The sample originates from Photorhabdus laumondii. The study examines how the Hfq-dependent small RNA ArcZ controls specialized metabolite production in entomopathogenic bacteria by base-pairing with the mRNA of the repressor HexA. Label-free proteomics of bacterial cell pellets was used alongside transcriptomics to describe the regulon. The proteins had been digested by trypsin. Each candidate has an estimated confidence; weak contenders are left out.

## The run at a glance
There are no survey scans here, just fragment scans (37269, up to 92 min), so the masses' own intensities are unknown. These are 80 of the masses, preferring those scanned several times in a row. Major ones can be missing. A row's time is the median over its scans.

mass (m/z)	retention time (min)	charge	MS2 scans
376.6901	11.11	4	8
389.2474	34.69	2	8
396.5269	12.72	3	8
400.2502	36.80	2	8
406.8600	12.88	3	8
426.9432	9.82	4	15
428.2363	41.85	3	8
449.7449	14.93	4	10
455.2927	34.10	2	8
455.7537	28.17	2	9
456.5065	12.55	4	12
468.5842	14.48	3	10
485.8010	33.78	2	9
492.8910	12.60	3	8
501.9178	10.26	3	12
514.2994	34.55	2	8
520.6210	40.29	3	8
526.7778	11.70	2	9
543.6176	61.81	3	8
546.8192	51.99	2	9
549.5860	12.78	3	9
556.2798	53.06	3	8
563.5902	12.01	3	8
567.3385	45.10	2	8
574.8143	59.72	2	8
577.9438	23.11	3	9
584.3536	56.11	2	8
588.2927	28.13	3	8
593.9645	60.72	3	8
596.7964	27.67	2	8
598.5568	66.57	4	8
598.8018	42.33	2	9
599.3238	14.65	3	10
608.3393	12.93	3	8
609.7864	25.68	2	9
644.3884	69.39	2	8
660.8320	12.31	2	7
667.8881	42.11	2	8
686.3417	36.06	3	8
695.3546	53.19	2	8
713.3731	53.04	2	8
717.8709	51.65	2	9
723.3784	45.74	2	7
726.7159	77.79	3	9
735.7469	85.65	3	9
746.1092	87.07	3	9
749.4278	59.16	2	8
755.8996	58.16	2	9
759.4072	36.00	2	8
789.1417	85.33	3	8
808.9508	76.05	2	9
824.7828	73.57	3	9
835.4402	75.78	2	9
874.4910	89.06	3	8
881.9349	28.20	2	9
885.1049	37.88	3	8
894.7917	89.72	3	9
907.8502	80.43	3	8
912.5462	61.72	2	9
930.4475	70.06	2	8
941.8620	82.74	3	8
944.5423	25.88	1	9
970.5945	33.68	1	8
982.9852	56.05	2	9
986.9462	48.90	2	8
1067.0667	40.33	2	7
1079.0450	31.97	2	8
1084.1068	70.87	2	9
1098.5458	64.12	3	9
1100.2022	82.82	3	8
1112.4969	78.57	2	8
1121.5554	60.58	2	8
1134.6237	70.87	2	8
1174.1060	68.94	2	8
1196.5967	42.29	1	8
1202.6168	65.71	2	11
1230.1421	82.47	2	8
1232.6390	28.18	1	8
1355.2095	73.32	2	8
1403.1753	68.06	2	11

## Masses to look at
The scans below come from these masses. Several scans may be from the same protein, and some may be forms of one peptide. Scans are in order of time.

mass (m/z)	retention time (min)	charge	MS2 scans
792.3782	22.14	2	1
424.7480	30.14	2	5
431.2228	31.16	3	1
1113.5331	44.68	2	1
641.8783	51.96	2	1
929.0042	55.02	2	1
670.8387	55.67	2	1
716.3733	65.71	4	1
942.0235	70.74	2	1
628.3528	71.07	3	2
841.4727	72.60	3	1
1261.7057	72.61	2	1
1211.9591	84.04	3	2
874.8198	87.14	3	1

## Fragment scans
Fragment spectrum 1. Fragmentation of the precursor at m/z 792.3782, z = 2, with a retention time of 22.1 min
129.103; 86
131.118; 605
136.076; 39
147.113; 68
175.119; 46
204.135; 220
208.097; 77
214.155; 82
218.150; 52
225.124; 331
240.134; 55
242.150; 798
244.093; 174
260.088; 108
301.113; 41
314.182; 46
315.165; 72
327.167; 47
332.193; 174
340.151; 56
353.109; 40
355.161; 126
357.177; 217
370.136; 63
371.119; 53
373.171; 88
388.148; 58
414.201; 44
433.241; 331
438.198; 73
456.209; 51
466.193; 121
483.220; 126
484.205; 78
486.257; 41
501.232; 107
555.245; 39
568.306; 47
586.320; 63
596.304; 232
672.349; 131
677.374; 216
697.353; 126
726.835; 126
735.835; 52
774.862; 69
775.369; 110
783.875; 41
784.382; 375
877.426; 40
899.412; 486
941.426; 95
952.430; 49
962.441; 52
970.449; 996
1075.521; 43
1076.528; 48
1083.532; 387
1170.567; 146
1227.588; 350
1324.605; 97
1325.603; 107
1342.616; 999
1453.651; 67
Interpretation: LQDGSIADSTYTQGK (0.99)
Source protein: Peptidyl-prolyl cis-trans isomerase (fkpB, A0A6L9JKW5)
Fragment annotation:
  129.103 y_1-H2O
  136.076 immonium Y
  147.113 y_1
  204.135 y_2
  214.155 a_2
  225.124 b_2-NH3
  242.150 b_2
  244.093 internal QD
  260.088 internal DGS
  301.113 internal QDG
  314.182 y_3-H2O
  315.165 y_3-NH3
  332.193 y_3
  340.151 b_3-NH3
  357.177 b_3
  373.171 internal DGSI
  388.148 internal QDGS
  414.201 b_4
  433.241 y_4
  483.220 b_5-H2O
  484.205 b_5-NH3
  501.232 b_5
  596.304 y_5
  697.353 y_6
  726.835 y_14-H2O(2+)
  735.835 y_14(2+)
  783.875 precursor-NH3(2+)
  784.382 y_7
  899.412 y_8
  952.430 y_9-H2O
  970.449 y_9
  1083.532 y_10
  1170.567 y_11
  1227.588 y_12
  1324.605 y_13-H2O
  1325.603 y_13-H2O isotope
  1342.616 y_13
  1453.651 y_14-NH3

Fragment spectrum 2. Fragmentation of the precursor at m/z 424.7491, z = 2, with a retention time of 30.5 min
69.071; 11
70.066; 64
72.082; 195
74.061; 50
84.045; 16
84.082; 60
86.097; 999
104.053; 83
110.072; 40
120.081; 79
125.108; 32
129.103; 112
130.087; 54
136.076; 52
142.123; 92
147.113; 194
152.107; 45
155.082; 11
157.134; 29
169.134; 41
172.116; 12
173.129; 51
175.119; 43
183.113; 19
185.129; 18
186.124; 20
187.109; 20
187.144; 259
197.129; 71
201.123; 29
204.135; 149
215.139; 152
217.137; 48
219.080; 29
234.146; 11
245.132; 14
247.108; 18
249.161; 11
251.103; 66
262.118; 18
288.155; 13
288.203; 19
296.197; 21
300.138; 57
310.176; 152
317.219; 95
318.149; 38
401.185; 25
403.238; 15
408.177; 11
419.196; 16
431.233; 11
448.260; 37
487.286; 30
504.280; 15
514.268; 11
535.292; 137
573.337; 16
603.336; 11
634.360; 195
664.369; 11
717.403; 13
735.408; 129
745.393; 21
Interpretation: LTVSMIGK (0.99)
Source protein: Zinc metalloprotease (rseP, A0A6L9JPL3)
Fragment annotation:
  72.082 immonium V
  74.061 immonium T
  84.082 immonium K-NH3
  86.097 immonium L/I
  104.053 immonium M
  129.103 y_1-H2O
  130.087 y_1-NH3
  147.113 y_1
  173.129 internal TV-CO
  183.113 internal TV-H2O
  186.124 y_2-H2O
  187.109 y_2-NH3
  187.144 a_2
  197.129 b_2-H2O
  201.123 internal TV
  204.135 y_2
  215.139 b_2
  217.137 internal MI-CO
  219.080 internal SM
  245.132 internal MI
  288.155 internal TVS
  296.197 b_3-H2O
  300.138 internal VSM-H2O
  317.219 y_3
  318.149 internal VSM
  419.196 internal TVSM
  431.233 y_4-NH3
  448.260 y_4
  514.268 b_5-H2O
  535.292 y_5
  634.360 y_6
  717.403 y_7-H2O
  735.408 y_7

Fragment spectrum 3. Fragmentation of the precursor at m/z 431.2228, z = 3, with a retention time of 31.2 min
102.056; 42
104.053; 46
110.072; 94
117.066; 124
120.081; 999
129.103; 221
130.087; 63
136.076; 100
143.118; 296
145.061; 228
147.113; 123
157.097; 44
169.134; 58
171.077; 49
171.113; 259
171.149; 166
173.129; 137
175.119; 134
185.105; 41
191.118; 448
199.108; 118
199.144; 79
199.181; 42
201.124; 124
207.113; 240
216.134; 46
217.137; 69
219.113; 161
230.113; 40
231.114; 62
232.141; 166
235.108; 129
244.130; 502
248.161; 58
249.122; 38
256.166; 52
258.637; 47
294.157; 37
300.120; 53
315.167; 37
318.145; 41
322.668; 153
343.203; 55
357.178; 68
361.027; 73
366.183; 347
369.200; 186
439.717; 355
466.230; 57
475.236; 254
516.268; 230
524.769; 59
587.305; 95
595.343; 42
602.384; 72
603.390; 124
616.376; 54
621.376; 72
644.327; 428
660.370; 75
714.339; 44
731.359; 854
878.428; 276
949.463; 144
Interpretation: SGVVAFSGAFHGR (0.99)
Source protein: 4-aminobutyrate--2-oxoglutarate transaminase (GPY51_03980, A0A6L9JJV2)
Fragment annotation:
  110.072 immonium H
  117.066 a_2
  120.081 immonium F
  129.103 internal GV-CO
  143.118 internal VA-CO
  145.061 b_2
  157.097 internal GV
  171.113 internal VA
  171.149 internal VV-CO
  175.119 y_1
  185.105 y_3(2+)
  191.118 internal AF-CO
  199.144 internal VV
  207.113 internal FS-CO
  216.134 a_3
  219.113 internal AF
  232.141 y_2
  235.108 internal FS
  244.130 b_3
  256.166 internal GVV
  258.637 y_4(2+)
  294.157 y_5(2+)
  322.668 y_6(2+)
  357.178 y_7-H2O(2+)
  366.183 y_7(2+)
  369.200 y_3
  439.717 y_8(2+)
  466.230 y_9-H2O(2+)
  475.236 y_9(2+)
  516.268 y_4
  524.769 y_10(2+)
  587.305 y_5
  644.327 y_6
  714.339 y_7-NH3
  731.359 y_7
  878.428 y_8
  949.463 y_9

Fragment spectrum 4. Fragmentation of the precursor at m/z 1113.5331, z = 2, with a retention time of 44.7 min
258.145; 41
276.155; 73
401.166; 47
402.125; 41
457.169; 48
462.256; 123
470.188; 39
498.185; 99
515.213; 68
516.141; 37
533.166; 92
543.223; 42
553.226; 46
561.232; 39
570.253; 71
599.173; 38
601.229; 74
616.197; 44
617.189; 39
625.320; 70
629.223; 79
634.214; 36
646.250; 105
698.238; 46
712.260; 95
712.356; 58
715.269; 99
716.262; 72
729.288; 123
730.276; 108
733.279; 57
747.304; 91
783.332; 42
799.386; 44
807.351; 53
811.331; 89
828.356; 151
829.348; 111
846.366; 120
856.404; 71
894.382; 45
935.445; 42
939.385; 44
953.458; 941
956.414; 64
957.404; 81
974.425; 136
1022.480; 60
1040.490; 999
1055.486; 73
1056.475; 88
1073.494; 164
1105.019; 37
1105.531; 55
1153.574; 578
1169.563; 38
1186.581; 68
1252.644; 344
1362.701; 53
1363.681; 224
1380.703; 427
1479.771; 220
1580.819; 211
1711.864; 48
Interpretation: IGDDNMTVQVISPGSSYSVEK (0.99)
Source protein: Zinc metalloprotease (rseP, A0A6L9JPL3)
Fragment annotation:
  258.145 a_3
  276.155 y_2
  401.166 b_4
  402.125 internal GDDN
  462.256 y_4
  498.185 b_5-NH3
  515.213 b_5
  625.320 y_5
  629.223 b_6-NH3
  646.250 b_6
  712.356 y_6
  729.288 b_7-H2O
  730.276 b_7-NH3
  747.304 b_7
  799.386 y_7
  828.356 b_8-H2O
  829.348 b_8-NH3
  846.366 b_8
  856.404 y_8
  935.445 y_9-H2O
  953.458 y_9
  956.414 b_9-H2O
  957.404 b_9-NH3
  974.425 b_9
  1022.480 y_10-H2O
  1040.490 y_10
  1055.486 b_10-H2O
  1056.475 b_10-NH3
  1073.494 b_10
  1105.019 precursor-NH3(2+)
  1105.531 precursor-NH3(2+) isotope
  1153.574 y_11
  1186.581 b_11
  1252.644 y_12
  1362.701 y_13-H2O
  1363.681 y_13-NH3
  1380.703 y_13
  1479.771 y_14
  1580.819 y_15
  1711.864 y_16

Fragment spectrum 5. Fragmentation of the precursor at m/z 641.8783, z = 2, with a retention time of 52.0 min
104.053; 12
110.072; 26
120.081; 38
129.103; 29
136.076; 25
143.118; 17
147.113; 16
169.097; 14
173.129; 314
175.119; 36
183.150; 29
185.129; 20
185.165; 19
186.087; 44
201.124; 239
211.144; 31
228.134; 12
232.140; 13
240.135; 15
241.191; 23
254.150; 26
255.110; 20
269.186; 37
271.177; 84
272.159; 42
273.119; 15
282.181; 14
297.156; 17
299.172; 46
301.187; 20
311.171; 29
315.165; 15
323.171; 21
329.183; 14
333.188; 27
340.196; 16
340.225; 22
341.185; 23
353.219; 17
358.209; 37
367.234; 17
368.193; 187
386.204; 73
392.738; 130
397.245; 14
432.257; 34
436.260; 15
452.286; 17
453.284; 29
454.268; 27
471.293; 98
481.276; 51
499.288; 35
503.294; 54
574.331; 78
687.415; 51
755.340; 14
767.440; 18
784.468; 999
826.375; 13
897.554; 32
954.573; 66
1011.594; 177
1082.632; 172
Interpretation: SLAGGLPLAAVTGR (0.99)
Source protein: 4-aminobutyrate--2-oxoglutarate transaminase (GPY51_03980, A0A6L9JJV2)
Fragment annotation:
  173.129 a_2
  175.119 y_1
  183.150 internal LP-CO
  185.129 internal LA
  186.087 internal AGG
  201.124 b_2
  211.144 internal LP
  228.134 internal GGL
  232.140 y_2
  254.150 b_3-H2O
  272.159 b_3
  282.181 internal PLA
  299.172 internal LAGG
  301.187 a_4
  311.171 b_4-H2O
  329.183 b_4
  333.188 y_3
  353.219 internal PLAA
  358.209 a_5
  368.193 b_5-H2O
  386.204 b_5
  392.738 y_8(2+)
  432.257 y_4
  452.286 internal PLAAV
  471.293 a_6
  481.276 b_6-H2O
  499.288 b_6
  503.294 y_5
  574.331 y_6
  687.415 y_7
  767.440 y_8-NH3
  784.468 y_8
  897.554 y_9
  954.573 y_10
  1011.594 y_11
  1082.632 y_12

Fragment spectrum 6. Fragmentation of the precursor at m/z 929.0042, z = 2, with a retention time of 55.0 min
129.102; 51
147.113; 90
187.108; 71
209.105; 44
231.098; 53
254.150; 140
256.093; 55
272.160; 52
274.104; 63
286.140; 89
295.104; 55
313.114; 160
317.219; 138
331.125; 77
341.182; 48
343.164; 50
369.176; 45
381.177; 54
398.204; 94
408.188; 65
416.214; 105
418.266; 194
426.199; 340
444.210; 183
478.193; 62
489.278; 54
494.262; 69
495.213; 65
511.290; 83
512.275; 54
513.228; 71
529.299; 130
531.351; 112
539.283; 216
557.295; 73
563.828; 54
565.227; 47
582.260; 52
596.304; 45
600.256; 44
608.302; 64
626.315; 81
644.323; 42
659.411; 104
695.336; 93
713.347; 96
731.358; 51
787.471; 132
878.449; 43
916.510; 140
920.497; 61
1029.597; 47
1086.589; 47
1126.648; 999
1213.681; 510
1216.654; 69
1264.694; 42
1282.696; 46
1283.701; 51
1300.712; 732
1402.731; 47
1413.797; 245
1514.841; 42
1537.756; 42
Interpretation: LGDGTLSSPLEQQLTGLK (0.99)
Source protein: Peptidyl-prolyl cis-trans isomerase (fkpB, A0A6L9JKW5)
Fragment annotation:
  129.102 y_1-H2O
  147.113 y_1
  254.150 internal GTL-H2O
  256.093 internal DGT-H2O
  272.160 internal GTL
  274.104 internal DGT
  286.140 b_3
  317.219 y_3
  331.125 internal GDGT
  343.164 b_4
  416.214 a_5
  418.266 y_4
  426.199 b_5-H2O
  444.210 b_5
  529.299 a_6
  531.351 y_5
  539.283 b_6-H2O
  557.295 b_6
  563.828 y_10(2+)
  596.304 internal PLEQQ
  626.315 b_7-H2O
  644.323 b_7
  659.411 y_6
  713.347 b_8-H2O
  731.358 b_8
  787.471 y_7
  916.510 y_8
  920.497 precursor-NH3(2+)
  1029.597 y_9
  1126.648 y_10
  1213.681 y_11
  1282.696 y_12-H2O
  1283.701 y_12-H2O isotope
  1300.712 y_12
  1413.797 y_13
  1514.841 y_14

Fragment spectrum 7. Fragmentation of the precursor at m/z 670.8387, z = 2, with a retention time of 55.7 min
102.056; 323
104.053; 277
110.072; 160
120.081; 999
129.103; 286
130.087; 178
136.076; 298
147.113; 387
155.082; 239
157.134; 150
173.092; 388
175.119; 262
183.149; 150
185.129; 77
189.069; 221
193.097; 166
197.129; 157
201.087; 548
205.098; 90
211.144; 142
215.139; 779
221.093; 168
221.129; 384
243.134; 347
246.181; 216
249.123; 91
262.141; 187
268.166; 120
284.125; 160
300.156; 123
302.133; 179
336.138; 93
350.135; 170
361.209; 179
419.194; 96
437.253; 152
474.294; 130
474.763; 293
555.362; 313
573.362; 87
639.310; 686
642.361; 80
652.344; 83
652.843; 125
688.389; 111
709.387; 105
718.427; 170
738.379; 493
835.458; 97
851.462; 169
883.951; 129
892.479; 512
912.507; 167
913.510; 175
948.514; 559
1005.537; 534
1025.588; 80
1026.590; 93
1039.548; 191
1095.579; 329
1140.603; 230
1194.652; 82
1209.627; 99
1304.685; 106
Interpretation: MGFGPLVSDVYR (0.99)
Source protein: 4-aminobutyrate--2-oxoglutarate transaminase (GPY51_03980, A0A6L9JJV2)
Fragment annotation:
  104.053 immonium M
  120.081 immonium F
  136.076 immonium Y
  175.119 y_1
  189.069 b_2
  268.166 internal GPL
  336.138 b_3
  437.253 y_3
  474.763 y_8(2+)
  639.310 y_5
  738.379 y_6
  851.462 y_7
  948.514 y_8
  1005.537 y_9
  1209.627 y_11
Probable co-eluting peptide: AETFGFDVIVDK, 2+, precursor 670.84. Ions: y_1 147.113, b_2 201.087, y_2 262.141, b_3 302.133, y_3 361.209, y_4 474.294, y_5 573.362, y_6 688.389, y_7 835.458, y_8 892.479, y_9 1039.548, y_10 1140.603

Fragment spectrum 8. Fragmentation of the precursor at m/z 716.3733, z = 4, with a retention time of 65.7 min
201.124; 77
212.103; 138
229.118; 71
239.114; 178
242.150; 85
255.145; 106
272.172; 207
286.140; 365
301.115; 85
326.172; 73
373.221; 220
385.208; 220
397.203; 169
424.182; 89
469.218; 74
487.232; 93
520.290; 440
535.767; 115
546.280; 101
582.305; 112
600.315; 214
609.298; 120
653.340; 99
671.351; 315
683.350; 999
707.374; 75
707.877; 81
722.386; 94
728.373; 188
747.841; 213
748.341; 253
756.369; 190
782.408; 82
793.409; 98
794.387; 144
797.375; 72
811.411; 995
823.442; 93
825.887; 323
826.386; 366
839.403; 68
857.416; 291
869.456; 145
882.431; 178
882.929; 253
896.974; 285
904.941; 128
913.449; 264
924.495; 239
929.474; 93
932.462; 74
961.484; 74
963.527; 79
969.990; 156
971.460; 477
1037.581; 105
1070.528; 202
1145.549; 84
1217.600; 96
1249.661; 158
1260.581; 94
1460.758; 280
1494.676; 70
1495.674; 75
Interpretation: HTFTLAGENVFGKPNPDLIQYFTPR (0.99)
Source protein: Peptidyl-prolyl cis-trans isomerase (fkpB, A0A6L9JKW5)
Fragment annotation:
  201.124 internal DL-CO
  212.103 internal PN
  229.118 internal DL
  239.114 b_2
  242.150 internal IQ
  255.145 y_2-NH3
  272.172 y_2
  301.115 internal GEN
  326.172 internal PDL
  373.221 y_3
  397.203 y_6-H2O(2+)
  424.182 internal PNPD
  469.218 b_4-H2O
  487.232 b_4
  520.290 y_4
  535.767 b_10(2+)
  582.305 b_5-H2O
  600.315 b_5
  609.298 b_11(2+)
  653.340 b_6-H2O
  671.351 b_6
  683.350 y_5
  728.373 b_7
  794.387 y_6-NH3
  811.411 y_6
  823.442 y_14(2+)
  839.403 b_8-H2O
  857.416 b_8
  896.974 y_15(2+)
  904.941 b_17-NH3(2+)
  913.449 b_17(2+)
  924.495 y_7
  961.484 b_18-NH3(2+)
  969.990 b_18(2+)
  971.460 b_9
  1037.581 y_8
  1070.528 b_10
  1217.600 b_11
  1249.661 y_10
  1460.758 y_12

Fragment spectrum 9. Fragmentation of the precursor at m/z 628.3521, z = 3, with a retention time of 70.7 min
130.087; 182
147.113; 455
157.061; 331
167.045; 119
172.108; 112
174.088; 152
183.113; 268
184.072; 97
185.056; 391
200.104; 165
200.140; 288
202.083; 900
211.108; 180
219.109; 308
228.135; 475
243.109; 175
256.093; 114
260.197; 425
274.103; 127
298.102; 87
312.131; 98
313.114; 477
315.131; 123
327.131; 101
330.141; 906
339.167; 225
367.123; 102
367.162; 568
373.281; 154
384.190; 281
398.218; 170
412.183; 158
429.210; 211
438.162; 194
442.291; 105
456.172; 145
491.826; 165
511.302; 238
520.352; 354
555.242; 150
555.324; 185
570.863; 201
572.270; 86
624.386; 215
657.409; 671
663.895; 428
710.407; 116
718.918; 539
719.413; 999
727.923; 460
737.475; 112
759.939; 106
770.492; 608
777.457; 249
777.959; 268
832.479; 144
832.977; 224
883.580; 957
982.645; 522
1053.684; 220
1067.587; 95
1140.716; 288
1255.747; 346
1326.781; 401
Interpretation: SNQVQADSAVLLHFILK (0.99)
Source protein: Peptidyl-prolyl cis-trans isomerase (fkpB, A0A6L9JKW5)
Fragment annotation:
  130.087 y_1-NH3
  147.113 y_1
  172.108 internal QA-CO
  174.088 a_2
  184.072 b_2-H2O
  185.056 b_2-NH3
  200.104 internal QA
  200.140 internal QV-CO
  202.083 b_2
  228.135 internal QV
  243.109 internal NQ
  256.093 internal ADS-H2O
  260.197 y_2
  274.103 internal ADS
  312.131 b_3-H2O
  313.114 b_3-NH3
  315.131 internal QAD
  330.141 b_3
  373.281 y_3
  398.218 internal LHF
  412.183 b_4-NH3
  429.210 b_4
  442.291 y_7(2+)
  491.826 y_8(2+)
  511.302 internal LLHF
  520.352 y_4
  570.863 y_10(2+)
  657.409 y_5
  663.895 y_12(2+)
  718.918 y_13-H2O(2+)
  719.413 y_13-NH3(2+)
  727.923 y_13(2+)
  770.492 y_6
  777.457 y_14(2+)
  777.959 y_14(2+) isotope
  832.479 y_15-H2O(2+)
  832.977 y_15-NH3(2+)
  883.580 y_7
  982.645 y_8
  1053.684 y_9
  1140.716 y_10
  1255.747 y_11
  1326.781 y_12

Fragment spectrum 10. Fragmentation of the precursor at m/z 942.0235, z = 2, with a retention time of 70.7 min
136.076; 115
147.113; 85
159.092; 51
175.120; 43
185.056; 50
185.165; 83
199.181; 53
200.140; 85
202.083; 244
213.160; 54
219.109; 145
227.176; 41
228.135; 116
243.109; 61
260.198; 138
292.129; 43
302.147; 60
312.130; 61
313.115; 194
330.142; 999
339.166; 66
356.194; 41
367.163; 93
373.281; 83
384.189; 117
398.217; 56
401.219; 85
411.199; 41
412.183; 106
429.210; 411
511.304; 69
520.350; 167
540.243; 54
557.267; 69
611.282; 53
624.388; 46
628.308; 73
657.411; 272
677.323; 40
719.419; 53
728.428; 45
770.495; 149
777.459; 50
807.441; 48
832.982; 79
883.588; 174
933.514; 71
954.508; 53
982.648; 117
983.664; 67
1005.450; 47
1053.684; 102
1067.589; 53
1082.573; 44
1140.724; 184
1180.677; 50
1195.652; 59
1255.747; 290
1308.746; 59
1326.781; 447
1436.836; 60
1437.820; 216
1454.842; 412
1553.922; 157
Same neutral mass as scan 9, in a different charge state and at about the same time. Recurring here: scan 9's y_5, y_6, y_8, y_9, y_10, y_11, y_12 and y_14(2+).
Interpretation: SNQVQADSAVLLHFILK (0.99)
Source protein: Peptidyl-prolyl cis-trans isomerase (fkpB, A0A6L9JKW5)
Fragment annotation:
  147.113 y_1
  185.056 b_2-NH3
  185.165 internal VL-CO
  199.181 internal LL-CO
  200.140 internal QV-CO
  202.083 b_2
  213.160 internal VL
  227.176 internal LL
  228.135 internal QV
  243.109 internal NQ
  260.198 y_2
  302.147 a_3
  312.130 b_3-H2O
  313.115 b_3-NH3
  330.142 b_3
  356.194 internal QVQ
  373.281 y_3
  398.217 internal LHF
  401.219 a_4
  411.199 b_4-H2O
  412.183 b_4-NH3
  429.210 b_4
  511.304 internal LLHF
  520.350 y_4
  540.243 b_5-NH3
  557.267 b_5
  611.282 b_6-NH3
  628.308 b_6
  657.411 y_5
  770.495 y_6
  777.459 y_14(2+)
  832.982 y_15-NH3(2+)
  933.514 precursor-NH3(2+)
  982.648 y_8
  983.664 y_8 isotope
  1053.684 y_9
  1140.724 y_10
  1255.747 y_11
  1326.781 y_12
  1436.836 y_13-H2O
  1437.820 y_13-NH3
  1454.842 y_13
  1553.922 y_14

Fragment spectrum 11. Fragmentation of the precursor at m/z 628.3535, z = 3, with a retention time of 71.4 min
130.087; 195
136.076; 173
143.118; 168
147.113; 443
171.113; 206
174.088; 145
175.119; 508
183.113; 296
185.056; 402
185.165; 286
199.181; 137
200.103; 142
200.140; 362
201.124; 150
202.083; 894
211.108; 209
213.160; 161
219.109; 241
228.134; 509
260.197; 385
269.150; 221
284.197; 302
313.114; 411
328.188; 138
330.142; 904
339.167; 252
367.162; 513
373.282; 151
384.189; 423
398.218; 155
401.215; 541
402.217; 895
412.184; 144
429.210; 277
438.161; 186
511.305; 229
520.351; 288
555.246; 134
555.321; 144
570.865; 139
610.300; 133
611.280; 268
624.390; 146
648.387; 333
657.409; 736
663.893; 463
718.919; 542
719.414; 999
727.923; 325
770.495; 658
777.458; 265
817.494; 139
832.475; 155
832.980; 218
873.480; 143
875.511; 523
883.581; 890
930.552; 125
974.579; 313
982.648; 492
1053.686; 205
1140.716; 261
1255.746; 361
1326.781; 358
The same precursor as scan 9. Recurring here: that scan's y_9, y_10, y_10(2+), y_11, y_12, y_12(2+), y_13(2+) and y_14(2+).
Interpretation: SNQVQADSAVLLHFILK (0.99)
Source protein: Peptidyl-prolyl cis-trans isomerase (fkpB, A0A6L9JKW5)
Fragment annotation:
  130.087 y_1-NH3
  143.118 internal AV-CO
  147.113 y_1
  171.113 internal AV
  174.088 a_2
  185.056 b_2-NH3
  185.165 internal VL-CO
  200.103 internal QA
  200.140 internal QV-CO
  202.083 b_2
  213.160 internal VL
  228.134 internal QV
  260.197 y_2
  284.197 internal AVL
  313.114 b_3-NH3
  330.142 b_3
  373.282 y_3
  398.218 internal LHF
  401.215 a_4
  412.184 b_4-NH3
  429.210 b_4
  511.305 internal LLHF
  520.351 y_4
  570.865 y_10(2+)
  610.300 b_6-H2O
  611.280 b_6-NH3
  657.409 y_5
  663.893 y_12(2+)
  718.919 y_13-H2O(2+)
  719.414 y_13-NH3(2+)
  727.923 y_13(2+)
  770.495 y_6
  777.458 y_14(2+)
  832.475 y_15-H2O(2+)
  832.980 y_15-NH3(2+)
  883.581 y_7
  982.648 y_8
  1053.686 y_9
  1140.716 y_10
  1255.746 y_11
  1326.781 y_12

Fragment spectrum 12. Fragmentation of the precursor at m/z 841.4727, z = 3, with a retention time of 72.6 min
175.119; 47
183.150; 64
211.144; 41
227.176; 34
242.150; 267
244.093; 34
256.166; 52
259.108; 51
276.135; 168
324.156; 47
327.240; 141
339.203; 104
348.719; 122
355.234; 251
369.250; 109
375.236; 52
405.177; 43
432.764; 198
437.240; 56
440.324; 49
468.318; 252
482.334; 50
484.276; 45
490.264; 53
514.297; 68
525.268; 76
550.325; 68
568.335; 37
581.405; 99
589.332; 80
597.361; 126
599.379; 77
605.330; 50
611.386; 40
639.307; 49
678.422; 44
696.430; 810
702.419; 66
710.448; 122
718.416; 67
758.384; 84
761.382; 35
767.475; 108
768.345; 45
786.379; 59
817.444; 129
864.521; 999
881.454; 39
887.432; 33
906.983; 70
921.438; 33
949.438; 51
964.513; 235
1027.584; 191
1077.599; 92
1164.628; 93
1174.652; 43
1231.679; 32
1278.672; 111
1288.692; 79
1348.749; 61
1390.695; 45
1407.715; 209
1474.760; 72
Interpretation: VAAIIIEPIQGEGGFYPAPPELLK (0.99)
Source protein: 4-aminobutyrate--2-oxoglutarate transaminase (GPY51_03980, A0A6L9JJV2)
Fragment annotation:
  183.150 internal PI-CO
  211.144 internal PI
  227.176 internal II
  242.150 b_3
  244.093 internal GEG
  256.166 internal AAI
  324.156 internal PPE
  327.240 a_4
  339.203 internal PIQ
  348.719 y_6(2+)
  355.234 b_4
  369.250 internal AAII
  375.236 y_7-H2O(2+)
  432.764 y_8(2+)
  437.240 internal PPEL
  440.324 a_5
  468.318 b_5
  514.297 y_9(2+)
  525.268 internal PIQGE
  550.325 internal PPELL
  581.405 b_6
  599.379 y_5
  605.330 internal PAPPEL
  678.422 y_6-H2O
  696.430 y_6
  710.448 b_7
  767.475 y_7
  864.521 y_8
  906.983 y_17(2+)
  1027.584 y_9
  1174.652 y_10
  1231.679 y_11
  1288.692 y_12
  1348.749 b_14
  1474.760 y_14
Probable co-eluting peptide: FQENSLFDIVDSIR, 2+, precursor 841.92. Ions: y_1 175.119, b_2 276.135, b_3 405.177, y_4 490.264, y_5 589.332, y_6 702.419, y_7 817.444, y_8 964.513, y_9 1077.599, y_10 1164.628, y_11 1278.672, y_12 1407.715

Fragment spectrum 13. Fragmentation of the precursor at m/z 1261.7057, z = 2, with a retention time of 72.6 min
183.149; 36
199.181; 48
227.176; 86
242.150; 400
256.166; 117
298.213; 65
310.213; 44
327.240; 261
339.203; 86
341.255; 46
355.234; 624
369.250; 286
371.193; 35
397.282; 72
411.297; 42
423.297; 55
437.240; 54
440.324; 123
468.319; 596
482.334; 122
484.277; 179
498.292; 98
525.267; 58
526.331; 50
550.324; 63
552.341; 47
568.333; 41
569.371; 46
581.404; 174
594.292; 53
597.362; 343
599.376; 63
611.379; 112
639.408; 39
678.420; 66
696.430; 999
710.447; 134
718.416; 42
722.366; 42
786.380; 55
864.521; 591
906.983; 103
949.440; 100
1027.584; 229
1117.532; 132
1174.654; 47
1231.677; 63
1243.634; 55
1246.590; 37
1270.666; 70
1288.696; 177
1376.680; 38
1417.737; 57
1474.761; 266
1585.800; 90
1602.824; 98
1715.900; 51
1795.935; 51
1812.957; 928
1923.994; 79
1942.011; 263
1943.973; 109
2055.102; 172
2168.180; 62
Same neutral mass as scan 12, at another charge and at about the same time. Recurring here: that scan's y_6, y_8, y_9, y_10, y_11, y_12, y_14 and y_17(2+).
Interpretation: VAAIIIEPIQGEGGFYPAPPELLK (0.99)
Source protein: 4-aminobutyrate--2-oxoglutarate transaminase (GPY51_03980, A0A6L9JJV2)
Fragment annotation:
  199.181 internal II-CO
  227.176 internal II
  242.150 b_3
  256.166 internal AAI
  298.213 internal AII
  327.240 a_4
  339.203 internal PIQ
  355.234 b_4
  369.250 internal AAII
  411.297 internal AIII
  437.240 internal PPEL
  440.324 a_5
  468.319 b_5
  525.267 internal PIQGE
  550.324 internal PPELL
  581.404 b_6
  599.376 y_5
  678.420 y_6-H2O
  696.430 y_6
  710.447 b_7
  864.521 y_8
  906.983 y_17(2+)
  1027.584 y_9
  1174.654 y_10
  1231.677 y_11
  1288.696 y_12
  1417.737 y_13
  1474.761 y_14
  1585.800 y_15-NH3
  1602.824 y_15
  1715.900 y_16
  1795.935 y_17-NH3
  1812.957 y_17
  1942.011 y_18
  2055.102 y_19
  2168.180 y_20

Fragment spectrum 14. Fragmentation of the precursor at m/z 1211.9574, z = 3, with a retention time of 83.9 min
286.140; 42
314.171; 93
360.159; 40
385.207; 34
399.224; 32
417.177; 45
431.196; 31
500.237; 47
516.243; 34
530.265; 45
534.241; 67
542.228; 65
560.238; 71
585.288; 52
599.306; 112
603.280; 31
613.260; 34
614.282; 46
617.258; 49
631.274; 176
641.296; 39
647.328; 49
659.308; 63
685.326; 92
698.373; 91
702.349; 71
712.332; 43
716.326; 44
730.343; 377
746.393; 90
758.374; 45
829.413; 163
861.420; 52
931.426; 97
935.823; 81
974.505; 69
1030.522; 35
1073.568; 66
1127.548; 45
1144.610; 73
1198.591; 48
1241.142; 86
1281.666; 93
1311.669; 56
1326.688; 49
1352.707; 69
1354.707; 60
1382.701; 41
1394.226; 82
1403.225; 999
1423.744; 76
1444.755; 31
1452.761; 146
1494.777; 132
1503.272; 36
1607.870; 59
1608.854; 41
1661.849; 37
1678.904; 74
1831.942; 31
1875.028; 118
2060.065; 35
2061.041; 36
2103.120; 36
Interpretation: AELMDAVVPGGLGGTYGGNPVAIAAAHAVLDVIEEEK (0.99)
Source protein: 4-aminobutyrate--2-oxoglutarate transaminase (GPY51_03980, A0A6L9JJV2)
Fragment annotation:
  286.140 internal DAV
  314.171 b_3
  360.159 internal LMD
  385.207 internal DAVV
  399.224 internal AVLD
  417.177 internal MDAV
  431.196 internal LMDA
  534.241 y_4
  542.228 b_5-H2O
  560.238 b_5
  603.280 a_6
  613.260 b_6-H2O
  631.274 b_6
  647.328 y_5
  702.349 a_7
  712.332 b_7-H2O
  730.343 b_7
  746.393 y_6
  829.413 b_8
  861.420 y_7
  974.505 y_8
  1073.568 y_9
  1144.610 y_10
  1241.142 y_25(2+)
  1281.666 y_11
  1352.707 y_12
  1354.707 y_28(2+)
  1394.226 y_29-H2O(2+)
  1403.225 y_29(2+)
  1423.744 y_13
  1452.761 y_30(2+)
  1494.777 y_14
  1607.870 y_15
  1608.854 y_15 isotope
  1678.904 y_16
  1875.028 y_18
  2103.120 y_21

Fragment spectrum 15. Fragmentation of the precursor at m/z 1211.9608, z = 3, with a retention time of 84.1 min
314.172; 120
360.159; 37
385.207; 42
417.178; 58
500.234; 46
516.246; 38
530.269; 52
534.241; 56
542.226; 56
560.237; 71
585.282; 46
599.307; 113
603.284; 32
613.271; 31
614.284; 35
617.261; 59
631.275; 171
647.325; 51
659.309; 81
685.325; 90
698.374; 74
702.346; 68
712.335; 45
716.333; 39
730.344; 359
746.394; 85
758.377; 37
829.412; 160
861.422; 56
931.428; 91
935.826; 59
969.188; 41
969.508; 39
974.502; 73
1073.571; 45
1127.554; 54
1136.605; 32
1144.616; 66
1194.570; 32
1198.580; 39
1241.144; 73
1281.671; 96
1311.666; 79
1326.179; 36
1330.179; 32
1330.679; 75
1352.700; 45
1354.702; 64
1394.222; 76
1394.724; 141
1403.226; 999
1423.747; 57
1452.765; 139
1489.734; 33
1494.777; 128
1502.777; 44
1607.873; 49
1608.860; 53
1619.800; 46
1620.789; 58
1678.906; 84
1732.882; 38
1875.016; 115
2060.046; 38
The same precursor as scan 14 and at about the same time. Shared peaks include scan 14's y_14, y_15, y_16, y_18, y_25(2+), y_28(2+), y_29(2+) and y_30(2+).
Interpretation: AELMDAVVPGGLGGTYGGNPVAIAAAHAVLDVIEEEK (0.99)
Source protein: 4-aminobutyrate--2-oxoglutarate transaminase (GPY51_03980, A0A6L9JJV2)
Fragment annotation:
  314.172 b_3
  360.159 internal LMD
  385.207 internal DAVV
  417.178 internal MDAV
  534.241 y_4
  542.226 b_5-H2O
  560.237 b_5
  603.284 a_6
  613.271 b_6-H2O
  631.275 b_6
  647.325 y_5
  702.346 a_7
  712.335 b_7-H2O
  730.344 b_7
  746.394 y_6
  829.412 b_8
  861.422 y_7
  974.502 y_8
  1073.571 y_9
  1144.616 y_10
  1241.144 y_25(2+)
  1281.671 y_11
  1326.179 y_27(2+)
  1330.679 b_29(2+)
  1352.700 y_12
  1354.702 y_28(2+)
  1394.222 y_29-H2O(2+)
  1394.724 y_29-NH3(2+)
  1403.226 y_29(2+)
  1423.747 y_13
  1452.765 y_30(2+)
  1494.777 y_14
  1607.873 y_15
  1608.860 y_15 isotope
  1678.906 y_16
  1875.016 y_18

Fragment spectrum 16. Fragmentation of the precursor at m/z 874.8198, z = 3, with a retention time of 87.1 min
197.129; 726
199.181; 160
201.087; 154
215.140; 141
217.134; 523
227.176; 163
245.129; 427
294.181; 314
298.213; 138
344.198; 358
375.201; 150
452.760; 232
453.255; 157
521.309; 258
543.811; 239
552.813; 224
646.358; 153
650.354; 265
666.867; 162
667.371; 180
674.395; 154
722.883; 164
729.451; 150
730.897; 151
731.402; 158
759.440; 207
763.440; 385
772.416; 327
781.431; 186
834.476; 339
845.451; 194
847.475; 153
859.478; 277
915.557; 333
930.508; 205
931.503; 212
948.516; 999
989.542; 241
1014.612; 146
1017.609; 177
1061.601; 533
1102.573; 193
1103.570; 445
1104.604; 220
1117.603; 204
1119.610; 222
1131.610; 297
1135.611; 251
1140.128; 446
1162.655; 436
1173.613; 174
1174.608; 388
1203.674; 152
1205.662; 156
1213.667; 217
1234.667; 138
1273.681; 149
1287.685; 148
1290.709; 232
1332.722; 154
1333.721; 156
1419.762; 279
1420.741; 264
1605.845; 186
Interpretation: VPFPVGLHGISVEQTLNALENLFK (0.99)
Source protein: 4-aminobutyrate--2-oxoglutarate transaminase (GPY51_03980, A0A6L9JJV2)
Fragment annotation:
  197.129 b_2
  215.140 internal TL
  217.134 internal PF-CO
  245.129 internal PF
  294.181 y_2
  344.198 b_3
  375.201 internal NLF
  452.760 b_9(2+)
  453.255 b_9(2+) isotope
  521.309 y_4
  543.811 b_11-H2O(2+)
  552.813 b_11(2+)
  650.354 y_5
  666.867 b_13(2+)
  667.371 b_13(2+) isotope
  730.897 b_14(2+)
  731.402 b_14(2+) isotope
  763.440 y_6
  772.416 b_15-H2O(2+)
  781.431 b_15(2+)
  834.476 y_7
  847.475 b_8
  930.508 b_18(2+)
  931.503 y_8-NH3
  948.516 y_8
  1017.609 b_10
  1061.601 y_9
  1104.604 b_11
  1131.610 y_21-NH3(2+)
  1140.128 y_21(2+)
  1162.655 y_10
  1203.674 b_12
  1213.667 y_22(2+)
  1273.681 y_11-NH3
  1290.709 y_11
  1332.722 b_13
  1333.721 b_13 isotope
  1419.762 y_12
  1605.845 y_14

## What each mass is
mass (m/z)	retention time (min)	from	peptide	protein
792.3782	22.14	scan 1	LQDGSIADSTYTQGK	fkpB
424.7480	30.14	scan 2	LTVSMIGK	rseP
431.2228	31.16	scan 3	SGVVAFSGAFHGR	4-aminobutyrate--2-oxoglutarate transaminase (A0A6L9JJV2)
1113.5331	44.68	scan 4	IGDDNMTVQVISPGSSYSVEK	rseP
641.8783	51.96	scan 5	SLAGGLPLAAVTGR	4-aminobutyrate--2-oxoglutarate transaminase (A0A6L9JJV2)
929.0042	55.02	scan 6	LGDGTLSSPLEQQLTGLK	fkpB
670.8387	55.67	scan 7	MGFGPLVSDVYR	4-aminobutyrate--2-oxoglutarate transaminase (A0A6L9JJV2)
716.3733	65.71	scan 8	HTFTLAGENVFGKPNPDLIQYFTPR	fkpB
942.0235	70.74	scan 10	SNQVQADSAVLLHFILK	fkpB
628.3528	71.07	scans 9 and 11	SNQVQADSAVLLHFILK	fkpB
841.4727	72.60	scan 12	VAAIIIEPIQGEGGFYPAPPELLK	4-aminobutyrate--2-oxoglutarate transaminase (A0A6L9JJV2)
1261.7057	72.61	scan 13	VAAIIIEPIQGEGGFYPAPPELLK	4-aminobutyrate--2-oxoglutarate transaminase (A0A6L9JJV2)
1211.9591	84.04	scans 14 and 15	AELMDAVVPGGLGGTYGGNPVAIAAAHAVLDVIEEEK	4-aminobutyrate--2-oxoglutarate transaminase (A0A6L9JJV2)
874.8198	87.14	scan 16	VPFPVGLHGISVEQTLNALENLFK	4-aminobutyrate--2-oxoglutarate transaminase (A0A6L9JJV2)

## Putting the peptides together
- Scans 1, 6, 8, 9, 10 and 11: 4 peptides of Peptidyl-prolyl cis-trans isomerase (fkpB, A0A6L9JKW5). These scans cover residues 2-33, 39-56 and 61-85 of its 156 residues.
- Scans 2 and 4: 2 peptides of Zinc metalloprotease (rseP, A0A6L9JPL3). These scans cover residues 173-193 and 341-348 of its 451 residues.
- Scans 3, 5, 7, 12, 13, 14, 15 and 16: 6 peptides of 4-aminobutyrate--2-oxoglutarate transaminase (GPY51_03980, A0A6L9JJV2). These scans cover residues 128-140, 156-191, 199-222 and 268-318 of its 425 residues.